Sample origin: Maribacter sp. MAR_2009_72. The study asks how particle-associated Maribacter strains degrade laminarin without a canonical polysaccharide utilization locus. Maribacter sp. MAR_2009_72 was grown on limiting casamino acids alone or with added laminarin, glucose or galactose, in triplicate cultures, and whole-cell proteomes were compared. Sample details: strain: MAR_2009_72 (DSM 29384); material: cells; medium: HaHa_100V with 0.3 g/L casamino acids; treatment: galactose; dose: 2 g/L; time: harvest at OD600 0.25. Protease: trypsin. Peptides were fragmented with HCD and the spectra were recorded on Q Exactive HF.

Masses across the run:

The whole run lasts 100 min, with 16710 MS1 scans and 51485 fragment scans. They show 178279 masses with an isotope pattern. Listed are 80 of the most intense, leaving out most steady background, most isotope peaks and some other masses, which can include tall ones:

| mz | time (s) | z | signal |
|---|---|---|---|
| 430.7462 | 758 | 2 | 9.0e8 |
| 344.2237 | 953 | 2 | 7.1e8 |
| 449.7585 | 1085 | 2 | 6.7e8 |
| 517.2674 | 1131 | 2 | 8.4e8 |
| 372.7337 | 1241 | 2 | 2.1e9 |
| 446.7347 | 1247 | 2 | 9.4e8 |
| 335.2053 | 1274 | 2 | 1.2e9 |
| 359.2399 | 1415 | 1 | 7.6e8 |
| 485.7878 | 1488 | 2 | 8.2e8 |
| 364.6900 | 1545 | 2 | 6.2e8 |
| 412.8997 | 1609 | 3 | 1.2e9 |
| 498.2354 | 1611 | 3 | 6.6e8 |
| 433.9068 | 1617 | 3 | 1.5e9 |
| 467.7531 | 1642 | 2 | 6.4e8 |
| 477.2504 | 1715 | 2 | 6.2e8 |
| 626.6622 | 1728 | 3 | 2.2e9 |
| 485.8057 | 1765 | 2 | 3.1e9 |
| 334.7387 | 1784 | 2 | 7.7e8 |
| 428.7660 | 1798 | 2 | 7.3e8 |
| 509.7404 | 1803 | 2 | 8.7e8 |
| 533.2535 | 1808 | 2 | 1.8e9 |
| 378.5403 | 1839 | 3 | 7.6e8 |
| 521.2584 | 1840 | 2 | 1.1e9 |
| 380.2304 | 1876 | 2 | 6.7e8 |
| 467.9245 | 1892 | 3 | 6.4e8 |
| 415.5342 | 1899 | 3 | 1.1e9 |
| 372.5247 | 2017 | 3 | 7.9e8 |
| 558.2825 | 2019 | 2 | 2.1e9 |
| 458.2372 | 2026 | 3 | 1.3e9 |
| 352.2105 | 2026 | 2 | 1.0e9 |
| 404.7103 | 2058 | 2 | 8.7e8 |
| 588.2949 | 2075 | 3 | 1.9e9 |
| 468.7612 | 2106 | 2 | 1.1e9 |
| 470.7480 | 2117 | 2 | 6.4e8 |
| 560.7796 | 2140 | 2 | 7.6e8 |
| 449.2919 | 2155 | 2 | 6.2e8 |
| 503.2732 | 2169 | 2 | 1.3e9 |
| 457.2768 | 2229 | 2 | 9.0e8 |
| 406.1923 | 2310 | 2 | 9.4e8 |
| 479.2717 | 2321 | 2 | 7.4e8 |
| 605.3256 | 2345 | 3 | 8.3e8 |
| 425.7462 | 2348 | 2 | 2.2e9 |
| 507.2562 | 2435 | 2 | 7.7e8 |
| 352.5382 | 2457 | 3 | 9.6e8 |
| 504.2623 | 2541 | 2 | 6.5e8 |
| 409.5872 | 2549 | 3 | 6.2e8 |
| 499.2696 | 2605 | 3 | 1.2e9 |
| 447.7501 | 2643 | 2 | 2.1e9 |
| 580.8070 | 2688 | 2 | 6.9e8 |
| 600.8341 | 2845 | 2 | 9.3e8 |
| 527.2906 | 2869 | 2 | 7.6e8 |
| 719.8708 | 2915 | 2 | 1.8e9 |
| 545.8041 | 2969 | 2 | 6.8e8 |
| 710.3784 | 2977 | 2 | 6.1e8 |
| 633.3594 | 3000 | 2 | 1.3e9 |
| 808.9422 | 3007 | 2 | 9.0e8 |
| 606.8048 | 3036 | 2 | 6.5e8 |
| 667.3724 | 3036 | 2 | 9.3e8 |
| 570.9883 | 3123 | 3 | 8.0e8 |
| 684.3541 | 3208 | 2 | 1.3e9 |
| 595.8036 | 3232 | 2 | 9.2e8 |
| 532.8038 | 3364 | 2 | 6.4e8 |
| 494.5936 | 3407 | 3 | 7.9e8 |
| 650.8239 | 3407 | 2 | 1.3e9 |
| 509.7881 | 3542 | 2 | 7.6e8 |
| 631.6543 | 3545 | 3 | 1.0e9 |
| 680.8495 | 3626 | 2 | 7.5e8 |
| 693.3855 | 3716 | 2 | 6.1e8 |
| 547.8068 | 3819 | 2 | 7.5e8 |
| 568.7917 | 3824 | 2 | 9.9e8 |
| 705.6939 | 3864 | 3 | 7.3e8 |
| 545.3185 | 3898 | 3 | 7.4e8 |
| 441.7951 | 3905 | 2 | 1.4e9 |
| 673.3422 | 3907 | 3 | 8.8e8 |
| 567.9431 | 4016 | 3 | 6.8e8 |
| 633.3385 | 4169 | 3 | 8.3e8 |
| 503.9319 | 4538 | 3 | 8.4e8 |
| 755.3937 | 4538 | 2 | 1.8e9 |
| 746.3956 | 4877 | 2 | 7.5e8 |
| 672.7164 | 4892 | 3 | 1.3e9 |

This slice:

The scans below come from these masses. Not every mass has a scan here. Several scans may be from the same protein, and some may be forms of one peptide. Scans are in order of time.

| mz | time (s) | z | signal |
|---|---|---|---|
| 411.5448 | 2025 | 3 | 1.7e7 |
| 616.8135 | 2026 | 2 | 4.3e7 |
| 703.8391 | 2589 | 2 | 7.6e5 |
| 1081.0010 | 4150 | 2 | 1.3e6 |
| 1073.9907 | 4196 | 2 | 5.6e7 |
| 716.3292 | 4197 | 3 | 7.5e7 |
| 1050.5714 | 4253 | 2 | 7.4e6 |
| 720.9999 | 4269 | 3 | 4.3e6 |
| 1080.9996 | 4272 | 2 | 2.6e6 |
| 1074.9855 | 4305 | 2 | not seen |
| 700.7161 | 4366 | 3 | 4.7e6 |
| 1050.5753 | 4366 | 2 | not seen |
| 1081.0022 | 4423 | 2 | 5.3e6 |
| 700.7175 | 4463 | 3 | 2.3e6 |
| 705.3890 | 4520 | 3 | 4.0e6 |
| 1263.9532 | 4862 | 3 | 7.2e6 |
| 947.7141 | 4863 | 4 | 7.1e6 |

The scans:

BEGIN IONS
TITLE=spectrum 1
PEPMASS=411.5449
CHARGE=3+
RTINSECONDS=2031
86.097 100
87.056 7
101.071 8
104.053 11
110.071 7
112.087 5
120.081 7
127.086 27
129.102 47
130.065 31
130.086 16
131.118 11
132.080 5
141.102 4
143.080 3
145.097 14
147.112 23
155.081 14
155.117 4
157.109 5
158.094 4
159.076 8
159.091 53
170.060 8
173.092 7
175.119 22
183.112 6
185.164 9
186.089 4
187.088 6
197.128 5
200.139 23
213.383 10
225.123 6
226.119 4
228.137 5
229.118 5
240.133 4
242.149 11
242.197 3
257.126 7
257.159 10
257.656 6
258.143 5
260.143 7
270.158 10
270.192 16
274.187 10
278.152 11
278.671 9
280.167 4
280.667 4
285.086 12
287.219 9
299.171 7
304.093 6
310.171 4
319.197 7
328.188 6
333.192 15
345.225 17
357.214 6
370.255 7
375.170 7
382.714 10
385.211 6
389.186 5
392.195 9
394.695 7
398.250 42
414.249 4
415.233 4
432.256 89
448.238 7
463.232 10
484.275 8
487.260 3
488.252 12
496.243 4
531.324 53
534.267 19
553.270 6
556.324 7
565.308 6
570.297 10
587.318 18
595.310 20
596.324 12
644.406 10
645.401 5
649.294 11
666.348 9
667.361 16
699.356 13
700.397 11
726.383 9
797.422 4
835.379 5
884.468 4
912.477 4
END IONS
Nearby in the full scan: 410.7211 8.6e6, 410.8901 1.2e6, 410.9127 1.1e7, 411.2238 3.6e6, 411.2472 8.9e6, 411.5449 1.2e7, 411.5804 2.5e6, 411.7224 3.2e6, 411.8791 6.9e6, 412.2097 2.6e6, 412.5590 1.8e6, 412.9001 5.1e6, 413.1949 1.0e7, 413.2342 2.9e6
Rank 1: RLQWDAANMK
Probability: 0.99
Other contenders: none
Fragment assignments: imm(L/I) (86.10) | imm(N) (87.06) | imm(Q) (101.07) | imm(M) (104.05) | imm(R-NH3) (112.09) | b2-NH3++ (127.09) | y1-H2O (129.10) | y1-NH3 (130.09) | y1 (147.11) | imm(W) (159.09) | a2 (242.20) | b2 (270.19) | y2 (278.15) | a3 (370.26) | y3-NH3 (375.17) | y3 (392.20) | b3 (398.25) | y4 (463.23) | y5 (534.27) | y6 (649.29) | b5 (699.36) | y7 (835.38)
Apparently also in the isolation window: MKEVVIVSAVR/3 at m/z 410.91, with y1 (175.12) | b2 (260.14) | y2 (274.19) | y3 (345.23) | b3 (389.19) | y4 (432.26) | b4 (488.25) | y5 (531.32) | b5 (587.32) | y6 (644.41)

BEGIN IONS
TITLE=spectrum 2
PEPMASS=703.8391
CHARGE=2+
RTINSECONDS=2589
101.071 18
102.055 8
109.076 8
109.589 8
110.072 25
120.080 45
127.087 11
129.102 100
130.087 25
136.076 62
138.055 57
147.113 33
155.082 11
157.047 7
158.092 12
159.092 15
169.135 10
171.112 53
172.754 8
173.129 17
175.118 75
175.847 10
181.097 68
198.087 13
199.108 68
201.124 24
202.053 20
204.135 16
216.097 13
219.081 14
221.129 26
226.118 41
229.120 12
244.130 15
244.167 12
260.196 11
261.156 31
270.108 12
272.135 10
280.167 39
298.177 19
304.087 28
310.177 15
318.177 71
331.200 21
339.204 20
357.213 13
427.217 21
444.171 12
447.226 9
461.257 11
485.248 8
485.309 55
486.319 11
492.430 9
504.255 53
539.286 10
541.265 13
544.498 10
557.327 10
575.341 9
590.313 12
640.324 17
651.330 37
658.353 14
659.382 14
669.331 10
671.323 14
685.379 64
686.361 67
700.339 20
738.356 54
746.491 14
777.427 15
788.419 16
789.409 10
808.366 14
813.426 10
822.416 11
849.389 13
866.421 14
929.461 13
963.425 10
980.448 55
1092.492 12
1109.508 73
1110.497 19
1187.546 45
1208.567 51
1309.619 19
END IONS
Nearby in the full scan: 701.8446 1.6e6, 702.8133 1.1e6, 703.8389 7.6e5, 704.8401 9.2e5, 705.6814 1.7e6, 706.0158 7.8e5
Rank 1: PTVENQSFWGGGK
Probability: 0.99
Other contenders: none
Fragment assignments: imm(Q) (101.07) | imm(E) (102.06) | imm(F) (120.08) | y1-H2O (129.10) | y1-NH3 (130.09) | y1 (147.11) | imm(W) (159.09) | a2 (171.11) | int. TV-CO (173.13) | b2-H2O (181.10) | int. QS-H2O (198.09) | b2 (199.11) | int. TV (201.12) | y2 (204.14) | int. QS (216.10) | int. VE (229.12) | y3-NH3 (244.13) | y3 (261.16) | b3-H2O (280.17) | b3 (298.18) | y4 (318.18) | b4 (427.22) | y5 (504.26) | b5 (541.27) | y6 (651.33) | b6 (669.33) | y7 (738.36) | y8-NH3 (849.39) | y8 (866.42) | y9-NH3 (963.43) | y9 (980.45) | y10-NH3 (1092.49) | y10 (1109.51) | y11 (1208.57) | y12 (1309.62)

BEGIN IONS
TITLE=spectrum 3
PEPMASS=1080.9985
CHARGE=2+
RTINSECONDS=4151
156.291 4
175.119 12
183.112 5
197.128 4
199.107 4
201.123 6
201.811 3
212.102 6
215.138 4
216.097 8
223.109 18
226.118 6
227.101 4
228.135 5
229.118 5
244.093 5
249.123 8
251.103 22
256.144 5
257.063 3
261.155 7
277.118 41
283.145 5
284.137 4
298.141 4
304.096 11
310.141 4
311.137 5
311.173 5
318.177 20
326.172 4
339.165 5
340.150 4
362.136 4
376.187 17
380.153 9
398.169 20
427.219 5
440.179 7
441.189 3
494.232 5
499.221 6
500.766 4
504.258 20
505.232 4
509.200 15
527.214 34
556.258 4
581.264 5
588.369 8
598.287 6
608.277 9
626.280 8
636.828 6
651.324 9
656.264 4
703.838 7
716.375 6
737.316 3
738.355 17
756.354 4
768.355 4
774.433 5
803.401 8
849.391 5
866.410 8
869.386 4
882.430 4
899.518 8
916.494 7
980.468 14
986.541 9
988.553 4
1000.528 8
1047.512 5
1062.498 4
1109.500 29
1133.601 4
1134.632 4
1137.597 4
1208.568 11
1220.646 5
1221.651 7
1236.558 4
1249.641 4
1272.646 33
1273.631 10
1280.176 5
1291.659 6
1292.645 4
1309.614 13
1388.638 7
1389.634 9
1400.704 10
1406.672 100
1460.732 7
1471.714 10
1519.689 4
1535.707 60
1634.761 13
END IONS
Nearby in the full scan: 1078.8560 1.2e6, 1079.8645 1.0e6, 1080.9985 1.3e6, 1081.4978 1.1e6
Rank 1: no reliable match

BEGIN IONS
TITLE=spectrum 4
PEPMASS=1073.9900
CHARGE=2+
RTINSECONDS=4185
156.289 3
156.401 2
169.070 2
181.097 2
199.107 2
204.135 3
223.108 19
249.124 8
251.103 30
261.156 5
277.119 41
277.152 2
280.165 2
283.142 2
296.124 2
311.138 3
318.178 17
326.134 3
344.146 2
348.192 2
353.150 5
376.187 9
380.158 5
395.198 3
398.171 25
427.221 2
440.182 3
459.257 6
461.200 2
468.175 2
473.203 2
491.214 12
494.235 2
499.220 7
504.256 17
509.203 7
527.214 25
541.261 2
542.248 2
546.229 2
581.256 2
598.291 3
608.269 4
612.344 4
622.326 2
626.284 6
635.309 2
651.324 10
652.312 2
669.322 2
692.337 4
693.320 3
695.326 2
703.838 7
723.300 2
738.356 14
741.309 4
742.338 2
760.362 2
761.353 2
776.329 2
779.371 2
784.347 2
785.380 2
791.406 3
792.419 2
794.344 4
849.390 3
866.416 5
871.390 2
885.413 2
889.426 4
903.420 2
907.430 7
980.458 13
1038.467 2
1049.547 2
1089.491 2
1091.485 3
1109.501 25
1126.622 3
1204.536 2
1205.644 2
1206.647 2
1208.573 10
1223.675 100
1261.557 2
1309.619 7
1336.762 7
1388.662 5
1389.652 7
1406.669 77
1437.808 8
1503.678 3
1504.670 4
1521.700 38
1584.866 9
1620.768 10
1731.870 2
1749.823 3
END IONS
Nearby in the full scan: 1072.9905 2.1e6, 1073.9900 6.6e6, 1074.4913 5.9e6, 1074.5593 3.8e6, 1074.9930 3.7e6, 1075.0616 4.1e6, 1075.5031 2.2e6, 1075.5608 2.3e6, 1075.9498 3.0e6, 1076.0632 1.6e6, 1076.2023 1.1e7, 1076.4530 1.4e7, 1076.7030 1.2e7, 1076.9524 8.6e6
Compared with scan 2, this peptide measures about 740.30 Da heavier. The peaks in common include scan 2's y5, y6, y7, y8, y9, y10, y11 and y12.
Rank 1: SYFEVDPTVENQSFWGGGK
Probability: 0.99
Other contenders: none
Fragment assignments: int. PT-H2O (181.10) | int. PT (199.11) | y2 (204.14) | a2 (223.11) | int. FE-CO (249.12) | b2 (251.10) | y3 (261.16) | int. FE (277.12) | int. YF-CO (283.14) | int. YF (311.14) | y4 (318.18) | int. EVD-H2O (326.13) | int. EVD (344.15) | int. FEV (376.19) | b3-H2O (380.16) | b3 (398.17) | int. PTVE (427.22) | int. YFE (440.18) | int. FEVD (491.21) | a4 (499.22) | y5 (504.26) | b4-H2O (509.20) | b4 (527.21) | int. PTVEN (541.26) | a5 (598.29) | b5-H2O (608.27) | b5 (626.28) | y6 (651.32) | int. PTVENQ (669.32) | y13-NH3++ (695.33) | y13++ (703.84) | b6-H2O (723.30) | y7 (738.36) | b6 (741.31) | y14++ (761.35) | y8-NH3 (849.39) | y8 (866.42) | y9 (980.46) | y10-H2O (1091.49) | y10 (1109.50) | y11 (1208.57) | y12 (1309.62) | y13-H2O (1388.66) | y13-NH3 (1389.65) | y13 (1406.67) | y14-H2O (1503.68) | y14-NH3 (1504.67) | y14 (1521.70) | y15 (1620.77) | y16 (1749.82)
Apparently also in the isolation window: GASGGSFFTIPPQVQVEIASR/2 at m/z 1074.56, with y10 (1126.62) | y11 (1223.68) | y12 (1336.76) | y13 (1437.81) | y14 (1584.87)

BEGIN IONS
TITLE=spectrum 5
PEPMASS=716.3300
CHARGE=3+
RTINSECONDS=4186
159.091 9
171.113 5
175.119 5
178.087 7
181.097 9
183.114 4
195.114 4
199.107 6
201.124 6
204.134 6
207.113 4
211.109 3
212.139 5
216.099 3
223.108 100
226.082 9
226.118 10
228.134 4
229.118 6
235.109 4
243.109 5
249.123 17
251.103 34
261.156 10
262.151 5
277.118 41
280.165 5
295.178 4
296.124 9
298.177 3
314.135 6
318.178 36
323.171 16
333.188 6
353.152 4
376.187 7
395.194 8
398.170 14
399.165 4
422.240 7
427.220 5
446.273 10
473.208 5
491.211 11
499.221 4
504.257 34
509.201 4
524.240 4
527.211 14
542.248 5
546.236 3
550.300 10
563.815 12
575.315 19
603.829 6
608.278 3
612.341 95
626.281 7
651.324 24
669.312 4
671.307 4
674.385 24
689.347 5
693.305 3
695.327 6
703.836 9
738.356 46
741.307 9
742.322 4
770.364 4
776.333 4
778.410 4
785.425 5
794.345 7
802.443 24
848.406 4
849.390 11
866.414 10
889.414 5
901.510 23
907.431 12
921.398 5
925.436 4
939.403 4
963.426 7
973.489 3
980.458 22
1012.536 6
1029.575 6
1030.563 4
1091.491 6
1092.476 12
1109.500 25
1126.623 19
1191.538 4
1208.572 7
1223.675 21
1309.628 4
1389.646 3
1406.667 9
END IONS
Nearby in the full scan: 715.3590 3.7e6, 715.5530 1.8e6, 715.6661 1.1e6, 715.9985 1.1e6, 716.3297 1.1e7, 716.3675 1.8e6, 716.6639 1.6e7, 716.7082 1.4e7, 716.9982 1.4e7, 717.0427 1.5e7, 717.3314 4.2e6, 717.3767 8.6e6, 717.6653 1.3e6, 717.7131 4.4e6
Same neutral mass as scan 4, at another charge and at about the same time. Recurring here: that scan's y7, y8, y9, y10, y11, y12, y13 and y13++.
Rank 1: SYFEVDPTVENQSFWGGGK
Probability: 0.99
Other contenders: none
Fragment assignments: imm(W) (159.09) | int. PT-CO (171.11) | int. PT-H2O (181.10) | int. TV-H2O (183.11) | int. PT (199.11) | int. TV (201.12) | y2 (204.13) | int. SF-CO (207.11) | int. EV-H2O (211.11) | a2 (223.11) | int. EV (229.12) | int. SF (235.11) | int. NQ (243.11) | int. FE-CO (249.12) | b2 (251.10) | y3 (261.16) | int. FE (277.12) | int. PTV-H2O (280.17) | int. DPT-H2O (296.12) | int. PTV (298.18) | int. DPT (314.14) | y4 (318.18) | int. FEV (376.19) | b3 (398.17) | int. PTVE (427.22) | int. FEVD (491.21) | a4 (499.22) | y5 (504.26) | b4-H2O (509.20) | b4 (527.21) | b5-H2O (608.28) | b5 (626.28) | y6 (651.32) | y13-NH3++ (695.33) | y13++ (703.84) | y7 (738.36) | b6 (741.31) | y8-H2O (848.41) | y8-NH3 (849.39) | y8 (866.41) | b8-H2O (921.40) | b8 (939.40) | y9-NH3 (963.43) | y9 (980.46) | y10-H2O (1091.49) | y10-NH3 (1092.48) | y10 (1109.50) | y11-NH3 (1191.54) | y11 (1208.57) | y12 (1309.63) | y13-NH3 (1389.65) | y13 (1406.67)
Apparently also in the isolation window: GASGGSFFTIPPQVQVEIASR/3 at m/z 716.71, with y1 (175.12) | b3 (216.10) | y2 (262.15) | y3 (333.19) | y4 (446.27) | y5 (575.32) | y6 (674.39) | y7 (802.44) | y8 (901.51) | b10 (925.44) | y10 (1126.62) | y11 (1223.68)

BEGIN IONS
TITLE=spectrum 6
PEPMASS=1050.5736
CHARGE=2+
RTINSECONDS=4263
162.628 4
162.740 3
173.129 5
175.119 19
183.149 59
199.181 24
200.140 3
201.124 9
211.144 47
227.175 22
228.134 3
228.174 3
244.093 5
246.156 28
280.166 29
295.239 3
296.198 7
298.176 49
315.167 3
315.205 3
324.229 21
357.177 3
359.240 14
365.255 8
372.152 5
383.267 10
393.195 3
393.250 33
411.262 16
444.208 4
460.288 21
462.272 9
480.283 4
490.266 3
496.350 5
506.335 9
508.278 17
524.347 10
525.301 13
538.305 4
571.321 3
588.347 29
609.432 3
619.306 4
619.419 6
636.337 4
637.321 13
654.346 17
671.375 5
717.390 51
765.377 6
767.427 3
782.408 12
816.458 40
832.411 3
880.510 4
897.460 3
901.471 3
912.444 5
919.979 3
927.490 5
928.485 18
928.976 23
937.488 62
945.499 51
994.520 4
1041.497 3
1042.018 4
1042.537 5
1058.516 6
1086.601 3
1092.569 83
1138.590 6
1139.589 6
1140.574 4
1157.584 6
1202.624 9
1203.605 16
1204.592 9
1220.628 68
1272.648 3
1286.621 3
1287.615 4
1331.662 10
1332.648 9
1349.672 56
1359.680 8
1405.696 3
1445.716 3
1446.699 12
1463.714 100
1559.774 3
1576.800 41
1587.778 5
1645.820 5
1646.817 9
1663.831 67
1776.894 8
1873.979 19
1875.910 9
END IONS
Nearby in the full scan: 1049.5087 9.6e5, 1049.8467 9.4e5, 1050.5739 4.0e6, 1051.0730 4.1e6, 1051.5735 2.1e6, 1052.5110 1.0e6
Rank 1: LLPLSLNEQFEVEQTIAR
Probability: 0.99
Other contenders: none
Fragment assignments: int. LS-CO (173.13) | y1 (175.12) | int. LP-CO (183.15) | a2 (199.18) | int. LN-CO (200.14) | int. LS (201.12) | int. LP (211.14) | b2 (227.18) | int. LN (228.13) | int. NE (244.09) | y2 (246.16) | int. PLS-H2O (280.17) | int. PLS (298.18) | int. SLN (315.17) | b3 (324.23) | int. LNE (357.18) | y3 (359.24) | int. NEQ (372.15) | int. LPLS (411.26) | int. SLNE (444.21) | y4 (460.29) | a5 (496.35) | b5-H2O (506.34) | b5 (524.35) | int. PLSLN (525.30) | y5-NH3 (571.32) | y5 (588.35) | b6-H2O (619.42) | int. PLSLNE (654.35) | y6 (717.39) | y7 (816.46) | y14++ (832.41) | b8 (880.51) | y8-H2O (927.49) | y16-NH3++ (928.98) | y16++ (937.49) | y8 (945.50) | y9 (1092.57) | y10-H2O (1202.62) | y10-NH3 (1203.61) | y10 (1220.63) | y11-H2O (1331.66) | y11-NH3 (1332.65) | y11 (1349.67) | y12-H2O (1445.72) | y12-NH3 (1446.70) | y12 (1463.71) | y13-NH3 (1559.77) | y13 (1576.80) | y14-H2O (1645.82) | y14-NH3 (1646.82) | y14 (1663.83) | y16 (1873.98)

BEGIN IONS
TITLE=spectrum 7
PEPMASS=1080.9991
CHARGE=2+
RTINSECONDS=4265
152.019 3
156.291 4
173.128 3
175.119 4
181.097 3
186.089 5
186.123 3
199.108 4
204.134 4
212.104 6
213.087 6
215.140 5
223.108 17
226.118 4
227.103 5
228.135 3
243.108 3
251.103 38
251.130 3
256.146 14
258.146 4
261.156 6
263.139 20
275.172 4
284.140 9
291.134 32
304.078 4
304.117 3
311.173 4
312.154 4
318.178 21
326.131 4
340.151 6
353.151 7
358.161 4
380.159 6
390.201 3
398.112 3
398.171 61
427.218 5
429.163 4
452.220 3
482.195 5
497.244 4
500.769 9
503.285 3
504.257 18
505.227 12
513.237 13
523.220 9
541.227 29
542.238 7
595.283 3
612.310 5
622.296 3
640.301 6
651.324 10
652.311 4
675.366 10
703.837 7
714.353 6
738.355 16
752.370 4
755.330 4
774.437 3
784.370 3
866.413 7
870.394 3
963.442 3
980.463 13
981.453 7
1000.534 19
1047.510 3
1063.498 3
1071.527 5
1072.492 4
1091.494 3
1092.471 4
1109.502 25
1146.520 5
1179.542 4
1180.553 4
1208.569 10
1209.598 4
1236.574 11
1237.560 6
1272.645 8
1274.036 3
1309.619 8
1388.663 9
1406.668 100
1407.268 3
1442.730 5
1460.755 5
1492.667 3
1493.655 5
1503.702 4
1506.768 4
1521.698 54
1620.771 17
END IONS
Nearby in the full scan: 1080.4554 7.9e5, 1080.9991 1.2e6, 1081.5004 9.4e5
Compared with scan 5, this peptide measures about 14.02 Da heavier. Shared peaks include that scan's y7, y8, y9, y10, y11, y12, y13 and y13++. Shifted by that mass: scan 5's b4 to 541.23, b5 to 640.30, b6 to 755.33.
Rank 1: SYFE[Methyl]VDPTVENQSFWGGGK
Probability: 0.90
Other contenders: none
Fragment assignments: int. PT-H2O (181.10) | y2-H2O (186.12) | int. PT (199.11) | y2 (204.13) | int. DP (213.09) | a2 (223.11) | int. NQ (243.11) | b2 (251.10) | y3 (261.16) | int. FE[Methyl]-CO (263.14) | int. FE[Methyl] (291.13) | int. VDP (312.15) | y4 (318.18) | int. E[Methyl]VD-H2O (340.15) | int. E[Methyl]VD (358.16) | b3-H2O (380.16) | int. FE[Methyl]V (390.20) | b3 (398.17) | int. PTVE (427.22) | y5 (504.26) | int. FE[Methyl]VD (505.23) | a4 (513.24) | b4-H2O (523.22) | b4 (541.23) | b5 (640.30) | y6 (651.32) | y13++ (703.84) | y7 (738.36) | b6 (755.33) | y8 (866.41) | y9-NH3 (963.44) | y9 (980.46) | precursor-NH3++ (1072.49) | y10-H2O (1091.49) | y10-NH3 (1092.47) | y10 (1109.50) | y11 (1208.57) | y12 (1309.62) | y13-H2O (1388.66) | y13 (1406.67) | b13-H2O (1492.67) | b13-NH3 (1493.66) | y14-H2O (1503.70) | y14 (1521.70) | y15 (1620.77)

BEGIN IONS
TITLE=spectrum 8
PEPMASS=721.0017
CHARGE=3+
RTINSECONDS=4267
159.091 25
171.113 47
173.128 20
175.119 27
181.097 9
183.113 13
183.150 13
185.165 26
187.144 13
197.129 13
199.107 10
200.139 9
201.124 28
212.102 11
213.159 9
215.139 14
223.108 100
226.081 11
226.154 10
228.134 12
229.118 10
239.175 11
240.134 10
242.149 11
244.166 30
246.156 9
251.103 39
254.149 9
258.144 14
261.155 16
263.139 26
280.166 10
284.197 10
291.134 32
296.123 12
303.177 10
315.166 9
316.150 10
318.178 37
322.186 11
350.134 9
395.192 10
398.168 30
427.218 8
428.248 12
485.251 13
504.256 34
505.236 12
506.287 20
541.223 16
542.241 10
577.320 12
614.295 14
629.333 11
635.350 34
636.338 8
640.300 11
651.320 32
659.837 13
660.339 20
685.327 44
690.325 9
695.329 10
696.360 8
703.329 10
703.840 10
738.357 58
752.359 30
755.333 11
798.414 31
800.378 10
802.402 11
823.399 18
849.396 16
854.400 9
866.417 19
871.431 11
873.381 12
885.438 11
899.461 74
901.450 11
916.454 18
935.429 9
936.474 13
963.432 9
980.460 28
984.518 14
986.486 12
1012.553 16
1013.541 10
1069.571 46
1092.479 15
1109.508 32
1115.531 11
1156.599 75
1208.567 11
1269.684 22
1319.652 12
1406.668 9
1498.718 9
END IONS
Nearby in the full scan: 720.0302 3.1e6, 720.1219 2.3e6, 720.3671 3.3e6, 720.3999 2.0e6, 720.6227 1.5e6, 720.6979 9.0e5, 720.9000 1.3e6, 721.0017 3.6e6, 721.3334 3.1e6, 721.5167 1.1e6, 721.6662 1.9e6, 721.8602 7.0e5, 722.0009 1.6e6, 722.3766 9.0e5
Same neutral mass as scan 7, in a different charge state and at about the same time. Recurring here: scan 7's y6, y7, y8, y9, y10, y11, y13 and y13++.
Rank 1: SYFE[Methyl]VDPTVENQSFWGGGK
Probability: 0.90
Other contenders: none
Fragment assignments: imm(W) (159.09) | a2 (223.11) | b2 (251.10) | y3 (261.16) | y4 (318.18) | b3 (398.17) | int. PTVE (427.22) | y5 (504.26) | b4 (541.22) | b5 (640.30) | y6 (651.32) | y13-NH3++ (695.33) | y13++ (703.84) | y7 (738.36) | b6 (755.33) | y8-NH3 (849.40) | y8 (866.42) | y9-NH3 (963.43) | y9 (980.46) | y10-NH3 (1092.48) | y10 (1109.51) | y11 (1208.57) | y13 (1406.67)

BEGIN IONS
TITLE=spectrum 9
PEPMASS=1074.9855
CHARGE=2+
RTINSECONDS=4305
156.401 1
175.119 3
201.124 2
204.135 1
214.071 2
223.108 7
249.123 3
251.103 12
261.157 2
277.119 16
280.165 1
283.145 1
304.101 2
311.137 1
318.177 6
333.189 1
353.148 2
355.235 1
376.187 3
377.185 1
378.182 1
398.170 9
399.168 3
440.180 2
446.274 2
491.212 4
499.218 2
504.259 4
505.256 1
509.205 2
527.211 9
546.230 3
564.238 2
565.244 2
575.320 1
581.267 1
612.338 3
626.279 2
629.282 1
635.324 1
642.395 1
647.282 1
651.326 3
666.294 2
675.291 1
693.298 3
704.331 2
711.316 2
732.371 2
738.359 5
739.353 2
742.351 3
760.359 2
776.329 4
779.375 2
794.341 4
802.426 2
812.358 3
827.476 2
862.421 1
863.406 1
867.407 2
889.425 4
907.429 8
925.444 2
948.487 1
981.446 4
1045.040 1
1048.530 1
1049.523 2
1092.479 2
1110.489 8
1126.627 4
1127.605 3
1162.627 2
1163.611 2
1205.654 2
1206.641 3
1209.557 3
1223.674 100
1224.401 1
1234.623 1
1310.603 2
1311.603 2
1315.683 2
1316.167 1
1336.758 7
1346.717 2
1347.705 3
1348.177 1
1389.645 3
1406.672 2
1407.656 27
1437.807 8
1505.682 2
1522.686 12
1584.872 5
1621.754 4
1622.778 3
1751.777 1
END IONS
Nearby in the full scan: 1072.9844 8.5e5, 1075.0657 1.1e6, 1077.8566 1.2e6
Rank 1: SYFEVDPTVENQ[Deamidated]SFWGGGK as its M+1 isotope
Probability: 0.65
Other contenders: SYFEVDPTVEN[Deamidated]QSFWGGGK as its M+1 isotope (confidence 0.25)
Fragment assignments (top candidate): y2 (204.14) | a2 (223.11) | b2 (251.10) | y3 (261.16) | y4 (318.18) | int. FEV (376.19) | b3 (398.17) | int. YFE (440.18) | int. FEVD (491.21) | a4 (499.22) | y5 (504.26) | b4-H2O (509.21) | b4 (527.21) | b5 (626.28) | y6 (651.33) | y13++ (704.33) | y7 (738.36) | y8 (867.41) | y9 (981.45) | y10-H2O (1092.48) | y10 (1110.49) | y11 (1209.56) | y12 (1310.60) | y12 isotope (1311.60) | y13-H2O (1389.65) | y13 (1407.66) | y14 (1522.69) | y15 (1621.75)

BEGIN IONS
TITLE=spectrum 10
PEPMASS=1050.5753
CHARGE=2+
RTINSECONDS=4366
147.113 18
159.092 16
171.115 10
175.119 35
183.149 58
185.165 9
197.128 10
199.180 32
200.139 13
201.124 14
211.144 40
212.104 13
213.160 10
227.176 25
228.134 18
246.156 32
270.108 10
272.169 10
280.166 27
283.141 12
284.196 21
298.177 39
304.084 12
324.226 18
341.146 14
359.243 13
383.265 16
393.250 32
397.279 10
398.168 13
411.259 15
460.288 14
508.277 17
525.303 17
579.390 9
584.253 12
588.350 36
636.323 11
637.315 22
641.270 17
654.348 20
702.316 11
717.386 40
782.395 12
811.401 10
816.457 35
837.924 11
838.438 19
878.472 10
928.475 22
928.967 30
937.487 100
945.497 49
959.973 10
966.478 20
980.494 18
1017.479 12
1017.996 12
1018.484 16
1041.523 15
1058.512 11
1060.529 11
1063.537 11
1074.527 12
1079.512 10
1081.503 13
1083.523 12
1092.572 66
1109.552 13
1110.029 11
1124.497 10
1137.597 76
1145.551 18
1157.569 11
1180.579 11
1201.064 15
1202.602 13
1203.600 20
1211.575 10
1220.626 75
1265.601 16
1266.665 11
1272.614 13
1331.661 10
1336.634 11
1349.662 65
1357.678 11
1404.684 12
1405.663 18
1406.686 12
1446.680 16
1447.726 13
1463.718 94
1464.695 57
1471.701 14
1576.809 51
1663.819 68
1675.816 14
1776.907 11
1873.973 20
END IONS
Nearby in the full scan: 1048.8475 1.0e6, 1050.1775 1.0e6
The same precursor as scan 6, but 2 min later. The peaks in common include that scan's y9, y10, y11, y12, y13, y14, y16 and y16++.
Rank 1: LLPLSLNEQFEVEQTIAR
Probability: 0.99
Other contenders: none
Fragment assignments: y1 (175.12) | int. LP-CO (183.15) | a2 (199.18) | int. LN-CO (200.14) | int. LS (201.12) | int. LP (211.14) | b2 (227.18) | int. LN (228.13) | y2 (246.16) | int. PLS-H2O (280.17) | int. PLS (298.18) | b3 (324.23) | y3 (359.24) | int. LPLS (411.26) | y4 (460.29) | int. PLSLN (525.30) | y5 (588.35) | int. PLSLNE (654.35) | y6 (717.39) | y7 (816.46) | y8-NH3 (928.48) | y16-NH3++ (928.97) | y16++ (937.49) | y8 (945.50) | y9 (1092.57) | y10-H2O (1202.60) | y10-NH3 (1203.60) | y10 (1220.63) | b11-H2O (1266.67) | y11-H2O (1331.66) | y11 (1349.66) | y12-NH3 (1446.68) | y12 (1463.72) | y13 (1576.81) | y14 (1663.82) | y15 (1776.91) | y16 (1873.97)

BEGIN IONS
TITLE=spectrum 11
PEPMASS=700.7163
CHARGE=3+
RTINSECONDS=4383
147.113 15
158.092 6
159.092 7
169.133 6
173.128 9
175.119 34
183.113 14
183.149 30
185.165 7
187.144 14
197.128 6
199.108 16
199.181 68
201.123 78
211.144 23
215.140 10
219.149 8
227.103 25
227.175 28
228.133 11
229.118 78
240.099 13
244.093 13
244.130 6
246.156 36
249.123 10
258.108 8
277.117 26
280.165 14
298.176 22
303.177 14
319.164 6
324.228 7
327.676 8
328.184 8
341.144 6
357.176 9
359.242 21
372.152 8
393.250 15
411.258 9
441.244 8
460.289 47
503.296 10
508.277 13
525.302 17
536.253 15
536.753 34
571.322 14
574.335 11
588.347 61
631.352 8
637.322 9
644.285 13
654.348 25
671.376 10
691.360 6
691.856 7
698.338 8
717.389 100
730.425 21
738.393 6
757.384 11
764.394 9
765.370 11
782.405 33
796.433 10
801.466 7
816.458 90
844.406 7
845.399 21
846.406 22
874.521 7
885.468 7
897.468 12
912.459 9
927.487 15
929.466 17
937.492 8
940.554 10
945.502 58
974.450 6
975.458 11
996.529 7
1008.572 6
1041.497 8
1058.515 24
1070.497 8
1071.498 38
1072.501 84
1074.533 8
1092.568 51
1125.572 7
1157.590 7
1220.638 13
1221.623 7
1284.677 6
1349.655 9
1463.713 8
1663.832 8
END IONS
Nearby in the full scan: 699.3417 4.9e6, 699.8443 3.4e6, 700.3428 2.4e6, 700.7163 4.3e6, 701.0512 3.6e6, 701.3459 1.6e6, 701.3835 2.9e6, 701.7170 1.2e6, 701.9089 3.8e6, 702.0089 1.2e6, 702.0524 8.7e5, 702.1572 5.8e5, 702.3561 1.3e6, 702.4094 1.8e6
The same neutral mass as scan 6, in a different charge state, but 2 min later. Recurring here: that scan's y6, y7, y8, y9, y10, y12, y14 and y16++.
Rank 1: LLPLSLNEQFEVEQTIAR
Probability: 0.99
Other contenders: none
Fragment assignments: y1-NH3 (158.09) | y1 (175.12) | a2 (199.18) | b2 (227.18) | y2 (246.16) | int. PLS-H2O (280.17) | int. PLS (298.18) | b3 (324.23) | int. LNE (357.18) | y3 (359.24) | int. NEQ (372.15) | int. LPLS (411.26) | y4 (460.29) | int. PLSLN (525.30) | y5-NH3 (571.32) | y5 (588.35) | int. PLSLNE (654.35) | y6 (717.39) | y7 (816.46) | y8-H2O (927.49) | y16++ (937.49) | y8 (945.50) | b9 (1008.57) | y9 (1092.57) | y10 (1220.64) | b11 (1284.68) | y12 (1463.71) | y14 (1663.83)

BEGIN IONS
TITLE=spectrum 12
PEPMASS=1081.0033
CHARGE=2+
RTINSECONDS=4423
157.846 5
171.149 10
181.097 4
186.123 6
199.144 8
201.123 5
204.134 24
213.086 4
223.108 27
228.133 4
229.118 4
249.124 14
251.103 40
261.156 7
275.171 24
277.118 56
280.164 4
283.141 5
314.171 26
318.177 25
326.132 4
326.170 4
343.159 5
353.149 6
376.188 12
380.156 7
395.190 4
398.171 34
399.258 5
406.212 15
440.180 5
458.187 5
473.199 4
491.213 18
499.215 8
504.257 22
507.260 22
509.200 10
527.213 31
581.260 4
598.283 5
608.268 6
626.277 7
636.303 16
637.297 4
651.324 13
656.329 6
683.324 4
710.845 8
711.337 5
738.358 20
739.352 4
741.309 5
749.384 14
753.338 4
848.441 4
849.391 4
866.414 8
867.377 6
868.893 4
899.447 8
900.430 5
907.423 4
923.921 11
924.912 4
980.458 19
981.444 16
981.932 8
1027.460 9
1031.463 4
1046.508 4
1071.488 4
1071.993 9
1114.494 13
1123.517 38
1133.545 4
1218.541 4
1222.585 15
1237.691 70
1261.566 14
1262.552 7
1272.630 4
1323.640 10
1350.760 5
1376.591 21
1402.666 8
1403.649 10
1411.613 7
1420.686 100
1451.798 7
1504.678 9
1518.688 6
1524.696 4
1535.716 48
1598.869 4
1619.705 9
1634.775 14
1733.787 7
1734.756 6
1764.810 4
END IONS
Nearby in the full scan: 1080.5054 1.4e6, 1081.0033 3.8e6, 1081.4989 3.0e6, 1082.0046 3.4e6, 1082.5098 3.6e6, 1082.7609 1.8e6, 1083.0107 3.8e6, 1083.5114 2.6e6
The same precursor as scan 7, but 3 min later. A modification may sit on another residue here, which would move the fragments between the two sites. Recurring here: that scan's y2, y3, y4, y5, y6, y7, y8 and y9.
Rank 1: SYFEVDPTVE[Methyl]NQSFWGGGK
Probability: 0.90
Other contenders: none
Fragment assignments: y2-H2O (186.12) | int. TV (201.12) | y2 (204.13) | int. DP (213.09) | a2 (223.11) | int. EV (229.12) | int. FE-CO (249.12) | b2 (251.10) | y3 (261.16) | int. FE (277.12) | y4 (318.18) | int. FEV (376.19) | b3-H2O (380.16) | b3 (398.17) | int. YFE (440.18) | int. E[Methyl]NQS (473.20) | int. FEVD (491.21) | a4 (499.22) | y5 (504.26) | b4-H2O (509.20) | b4 (527.21) | a5 (598.28) | b5-H2O (608.27) | b5 (626.28) | y6 (651.32) | y13++ (710.85) | y7 (738.36) | b6 (741.31) | y8-NH3 (849.39) | y8 (866.41) | y9 (980.46) | precursor-H2O++ (1071.99) | y10 (1123.52) | y11 (1222.59) | y12 (1323.64) | y13-H2O (1402.67) | y13-NH3 (1403.65) | y13 (1420.69) | y14-NH3 (1518.69) | y14 (1535.72) | y15 (1634.78)

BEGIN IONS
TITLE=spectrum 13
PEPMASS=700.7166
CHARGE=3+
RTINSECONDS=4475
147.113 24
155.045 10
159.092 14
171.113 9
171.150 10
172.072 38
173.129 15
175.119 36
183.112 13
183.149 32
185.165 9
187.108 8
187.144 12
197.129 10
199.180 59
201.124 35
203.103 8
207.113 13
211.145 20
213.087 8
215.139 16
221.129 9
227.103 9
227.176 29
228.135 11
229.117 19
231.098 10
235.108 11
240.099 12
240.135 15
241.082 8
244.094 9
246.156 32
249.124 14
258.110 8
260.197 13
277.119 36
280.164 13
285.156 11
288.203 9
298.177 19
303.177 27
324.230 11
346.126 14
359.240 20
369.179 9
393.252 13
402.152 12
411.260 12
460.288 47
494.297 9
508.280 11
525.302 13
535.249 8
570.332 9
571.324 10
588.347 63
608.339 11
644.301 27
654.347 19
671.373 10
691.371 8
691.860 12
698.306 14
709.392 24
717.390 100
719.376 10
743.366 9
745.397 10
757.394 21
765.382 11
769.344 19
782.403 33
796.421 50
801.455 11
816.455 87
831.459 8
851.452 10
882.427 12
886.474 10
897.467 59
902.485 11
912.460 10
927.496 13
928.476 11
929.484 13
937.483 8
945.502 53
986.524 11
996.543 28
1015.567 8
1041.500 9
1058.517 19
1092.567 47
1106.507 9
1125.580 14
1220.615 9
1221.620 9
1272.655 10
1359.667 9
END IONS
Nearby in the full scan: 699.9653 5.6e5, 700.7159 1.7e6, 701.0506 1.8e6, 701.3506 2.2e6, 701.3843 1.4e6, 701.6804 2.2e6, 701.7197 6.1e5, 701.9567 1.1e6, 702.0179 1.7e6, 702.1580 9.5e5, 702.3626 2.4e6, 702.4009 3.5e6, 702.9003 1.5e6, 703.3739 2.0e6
Same precursor as scan 11, but 2 min later. The peaks in common include that scan's y4, y5, y6, y7, y8, y9, y10 and y16++.
Rank 1: LLPLSLNEQFEVEQTIAR
Probability: 0.98
Other contenders: none
Fragment assignments: y1 (175.12) | a2 (199.18) | b2 (227.18) | y2 (246.16) | int. PLS-H2O (280.16) | int. PLS (298.18) | b3 (324.23) | y3 (359.24) | int. LPLS (411.26) | y4 (460.29) | int. PLSLN (525.30) | y5-H2O (570.33) | y5-NH3 (571.32) | y5 (588.35) | int. PLSLNE (654.35) | y6 (717.39) | y7 (816.46) | y8-H2O (927.50) | y8-NH3 (928.48) | y16++ (937.48) | y8 (945.50) | y9 (1092.57) | y10 (1220.62) | y10 isotope (1221.62)

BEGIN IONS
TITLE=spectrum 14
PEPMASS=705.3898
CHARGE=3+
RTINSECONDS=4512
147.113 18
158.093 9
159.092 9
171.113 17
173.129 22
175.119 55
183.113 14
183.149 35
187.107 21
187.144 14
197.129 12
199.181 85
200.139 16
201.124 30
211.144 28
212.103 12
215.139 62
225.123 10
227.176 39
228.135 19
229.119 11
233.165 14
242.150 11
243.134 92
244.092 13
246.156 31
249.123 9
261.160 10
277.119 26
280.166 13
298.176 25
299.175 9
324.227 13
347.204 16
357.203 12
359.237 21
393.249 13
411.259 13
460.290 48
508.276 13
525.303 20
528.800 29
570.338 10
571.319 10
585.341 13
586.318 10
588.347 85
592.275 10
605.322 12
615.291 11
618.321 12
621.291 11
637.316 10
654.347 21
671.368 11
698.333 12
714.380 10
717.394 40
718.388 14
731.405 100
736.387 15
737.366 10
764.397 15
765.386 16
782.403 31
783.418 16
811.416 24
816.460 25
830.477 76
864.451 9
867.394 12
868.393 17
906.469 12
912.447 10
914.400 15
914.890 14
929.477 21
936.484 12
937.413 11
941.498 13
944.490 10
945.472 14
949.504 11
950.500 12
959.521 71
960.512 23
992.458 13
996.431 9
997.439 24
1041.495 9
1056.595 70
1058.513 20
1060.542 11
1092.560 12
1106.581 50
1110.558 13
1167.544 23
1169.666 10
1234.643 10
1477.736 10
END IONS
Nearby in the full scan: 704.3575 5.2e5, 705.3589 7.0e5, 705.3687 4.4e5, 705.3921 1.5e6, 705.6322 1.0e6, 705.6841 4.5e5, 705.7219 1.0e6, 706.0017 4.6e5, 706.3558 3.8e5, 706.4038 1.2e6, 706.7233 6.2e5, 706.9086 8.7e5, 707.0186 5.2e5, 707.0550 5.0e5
Relative to scan 10, this peptide measures about 14.01 Da heavier. Recurring here: that scan's b2, b3, y1, y2, y3, y4 and y5. Shifted by that mass: that scan's y6 to 731.41, y7 to 830.48, y8 to 959.52, y9 to 1106.58, y10 to 1234.64.
Rank 1: LLPLSLNEQFEVE[Methyl]QTIAR
Probability: 0.85
Other contenders: none
Fragment assignments: y1-NH3 (158.09) | y1 (175.12) | a2 (199.18) | b2 (227.18) | y2 (246.16) | int. PLS-H2O (280.17) | int. PLS (298.18) | b3 (324.23) | y6-H2O++ (357.20) | y3 (359.24) | int. LPLS (411.26) | y4 (460.29) | int. PLSLN (525.30) | y5-H2O (570.34) | y5-NH3 (571.32) | y5 (588.35) | int. PLSLNE (654.35) | y6-NH3 (714.38) | y6 (731.41) | y7 (830.48) | y8-H2O (941.50) | y16++ (944.49) | y8 (959.52) | y9 (1106.58) | y10 (1234.64) | y12 (1477.74)

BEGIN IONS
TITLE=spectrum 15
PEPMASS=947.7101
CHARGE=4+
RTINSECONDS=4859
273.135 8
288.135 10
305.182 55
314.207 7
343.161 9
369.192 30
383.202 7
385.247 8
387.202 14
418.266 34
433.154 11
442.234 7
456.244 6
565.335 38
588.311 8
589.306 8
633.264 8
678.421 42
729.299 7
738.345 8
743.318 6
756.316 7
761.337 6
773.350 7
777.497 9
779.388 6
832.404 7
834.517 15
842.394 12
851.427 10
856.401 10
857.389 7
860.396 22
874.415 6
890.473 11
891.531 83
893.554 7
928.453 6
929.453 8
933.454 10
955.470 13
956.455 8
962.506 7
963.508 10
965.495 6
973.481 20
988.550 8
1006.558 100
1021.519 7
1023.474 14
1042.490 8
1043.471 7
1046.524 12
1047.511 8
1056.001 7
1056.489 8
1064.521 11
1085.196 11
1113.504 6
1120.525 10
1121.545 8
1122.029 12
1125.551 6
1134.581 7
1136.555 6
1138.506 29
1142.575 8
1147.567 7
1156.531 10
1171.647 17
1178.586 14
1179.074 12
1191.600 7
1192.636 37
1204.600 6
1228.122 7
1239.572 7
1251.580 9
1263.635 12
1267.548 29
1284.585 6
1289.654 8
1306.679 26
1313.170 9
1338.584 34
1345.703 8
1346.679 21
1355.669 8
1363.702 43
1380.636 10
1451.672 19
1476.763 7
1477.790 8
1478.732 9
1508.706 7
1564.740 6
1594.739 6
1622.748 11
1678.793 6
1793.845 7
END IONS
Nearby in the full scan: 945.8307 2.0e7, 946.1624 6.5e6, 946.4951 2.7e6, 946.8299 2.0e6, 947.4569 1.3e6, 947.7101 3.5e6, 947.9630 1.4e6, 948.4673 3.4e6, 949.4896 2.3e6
Rank 1: VTWMDGGLLPER[Deamidated]PEELGDDEALGNWDGGVLFIGTK
Probability: 0.85
Other contenders: none
Fragment assignments: int. TW (288.14) | y3 (305.18) | int. DGGL (343.16) | b3-H2O (369.19) | b3 (387.20) | y4 (418.27) | int. WMD (433.15) | y5 (565.34) | y11-NH3++ (588.31) | b5 (633.26) | y6 (678.42) | b7-H2O (729.30) | y7 (777.50) | a8 (832.40) | y8 (834.52) | b8-H2O (842.39) | b15++ (856.40) | b8 (860.40) | y9 (891.53) | b9-H2O (955.47) | b9 (973.48) | y10-H2O (988.55) | y10 (1006.56) | b19++ (1056.49) | b21++ (1156.53) | y11 (1192.64) | y12-NH3 (1289.65) | y12 (1306.68) | y13-H2O (1345.70) | y13-NH3 (1346.68) | y13 (1363.70) | b14-H2O (1564.74)

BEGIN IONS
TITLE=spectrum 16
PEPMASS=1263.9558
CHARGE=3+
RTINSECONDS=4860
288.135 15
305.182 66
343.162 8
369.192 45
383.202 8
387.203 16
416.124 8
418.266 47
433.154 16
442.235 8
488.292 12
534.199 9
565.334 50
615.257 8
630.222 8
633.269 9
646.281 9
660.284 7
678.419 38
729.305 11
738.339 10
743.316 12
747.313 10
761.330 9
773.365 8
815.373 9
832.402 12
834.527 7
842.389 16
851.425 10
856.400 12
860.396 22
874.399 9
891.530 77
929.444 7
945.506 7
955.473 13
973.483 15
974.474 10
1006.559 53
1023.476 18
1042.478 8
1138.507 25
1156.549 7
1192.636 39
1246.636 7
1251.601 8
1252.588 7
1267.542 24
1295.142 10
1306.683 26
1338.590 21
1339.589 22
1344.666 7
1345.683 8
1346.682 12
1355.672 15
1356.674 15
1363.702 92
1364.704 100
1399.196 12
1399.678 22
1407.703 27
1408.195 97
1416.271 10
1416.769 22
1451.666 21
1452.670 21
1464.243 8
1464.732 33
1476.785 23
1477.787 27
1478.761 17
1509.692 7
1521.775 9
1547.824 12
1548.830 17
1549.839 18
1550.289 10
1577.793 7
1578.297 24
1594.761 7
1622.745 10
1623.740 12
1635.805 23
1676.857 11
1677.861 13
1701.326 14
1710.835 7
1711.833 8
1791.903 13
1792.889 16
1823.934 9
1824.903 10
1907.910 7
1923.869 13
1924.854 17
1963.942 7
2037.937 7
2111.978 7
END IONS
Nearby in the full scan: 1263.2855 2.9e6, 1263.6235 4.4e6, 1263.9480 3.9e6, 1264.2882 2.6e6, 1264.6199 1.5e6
Rank 1: VTWMDGGLLPERPEELGDDEALGNWDGGVLFIGTK as its M+3 isotope
Probability: 0.99
Other contenders: none
Fragment assignments: int. TW (288.14) | y3 (305.18) | int. DGGL (343.16) | b3-H2O (369.19) | int. PER (383.20) | b3 (387.20) | y4 (418.27) | int. WMD (433.15) | int. TWMD (534.20) | y5 (565.33) | b5-H2O (615.26) | b5 (633.27) | y6 (678.42) | b7-H2O (729.31) | int. PERPEE (738.34) | b7 (747.31) | a8 (832.40) | b8-H2O (842.39) | b8 (860.40) | y9 (891.53) | b9-H2O (955.47) | b9 (973.48) | y10 (1006.56) | y11 (1192.64) | y12 (1306.68) | y13-H2O (1345.68) | y13-NH3 (1346.68) | b12 (1355.67) | b12 isotope (1356.67) | y13 (1363.70) | y13 isotope (1364.70) | y14 (1476.79) | y14 isotope (1477.79) | y15 (1547.82) | y15 isotope (1548.83) | y15 2nd isotope (1549.84) | y30++ (1577.79) | y30++ isotope (1578.30) | y16 (1676.86) | y16 isotope (1677.86) | b15 (1710.84) | b15 isotope (1711.83) | y17 (1791.90) | y19 (1963.94)

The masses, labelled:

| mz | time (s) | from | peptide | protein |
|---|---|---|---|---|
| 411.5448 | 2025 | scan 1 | RLQWDAANMK | Oxidoreductase family, NAD-binding Rossmann fold (A0A1H4LDE0) |
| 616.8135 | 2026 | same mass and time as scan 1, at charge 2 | RLQWDAANMK | Oxidoreductase family, NAD-binding Rossmann fold (A0A1H4LDE0) |
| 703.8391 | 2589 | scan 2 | PTVENQSFWGGGK | Oxidoreductase family, NAD-binding Rossmann fold (A0A1H4LDE0) |
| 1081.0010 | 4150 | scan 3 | unlabelled | - |
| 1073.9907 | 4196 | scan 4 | SYFEVDPTVENQSFWGGGK | Oxidoreductase family, NAD-binding Rossmann fold (A0A1H4LDE0) |
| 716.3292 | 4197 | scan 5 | SYFEVDPTVENQSFWGGGK | Oxidoreductase family, NAD-binding Rossmann fold (A0A1H4LDE0) |
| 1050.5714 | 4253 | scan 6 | LLPLSLNEQFEVEQTIAR | Oxidoreductase family, NAD-binding Rossmann fold (A0A1H4LDE0) |
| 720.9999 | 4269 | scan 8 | SYFE[Methyl]VDPTVENQSFWGGGK | Oxidoreductase family, NAD-binding Rossmann fold (A0A1H4LDE0) |
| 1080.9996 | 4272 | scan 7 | SYFE[Methyl]VDPTVENQSFWGGGK | Oxidoreductase family, NAD-binding Rossmann fold (A0A1H4LDE0) |
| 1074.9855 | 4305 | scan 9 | SYFEVDPTVENQ[Deamidated]SFWGGGK as its M+1 isotope (uncertain) | Oxidoreductase family, NAD-binding Rossmann fold (A0A1H4LDE0) |
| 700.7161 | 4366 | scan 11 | LLPLSLNEQFEVEQTIAR | Oxidoreductase family, NAD-binding Rossmann fold (A0A1H4LDE0) |
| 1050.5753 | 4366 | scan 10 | LLPLSLNEQFEVEQTIAR | Oxidoreductase family, NAD-binding Rossmann fold (A0A1H4LDE0) |
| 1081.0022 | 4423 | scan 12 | SYFEVDPTVE[Methyl]NQSFWGGGK | Oxidoreductase family, NAD-binding Rossmann fold (A0A1H4LDE0) |
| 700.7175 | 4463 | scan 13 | LLPLSLNEQFEVEQTIAR | Oxidoreductase family, NAD-binding Rossmann fold (A0A1H4LDE0) |
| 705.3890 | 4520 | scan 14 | LLPLSLNEQFEVE[Methyl]QTIAR | Oxidoreductase family, NAD-binding Rossmann fold (A0A1H4LDE0) |
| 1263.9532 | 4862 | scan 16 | VTWMDGGLLPERPEELGDDEALGNWDGGVLFIGTK as its M+3 isotope | Oxidoreductase family, NAD-binding Rossmann fold (A0A1H4LDE0) |
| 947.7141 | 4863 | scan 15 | VTWMDGGLLPER[Deamidated]PEELGDDEALGNWDGGVLFIGTK | Oxidoreductase family, NAD-binding Rossmann fold (A0A1H4LDE0) |

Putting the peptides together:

- Scans 1, 2, 4, 5, 6, 7, 8, 9, 10, 11, 12, 13, 14, 15 and 16: 5 peptides of Oxidoreductase family, NAD-binding Rossmann fold (SAMN05192540_1267, A0A1H4LDE0, Maribacter dokdonensis). These scans cover residues 319-353, 367-384, 429-447 and 454-463 of its 485 residues.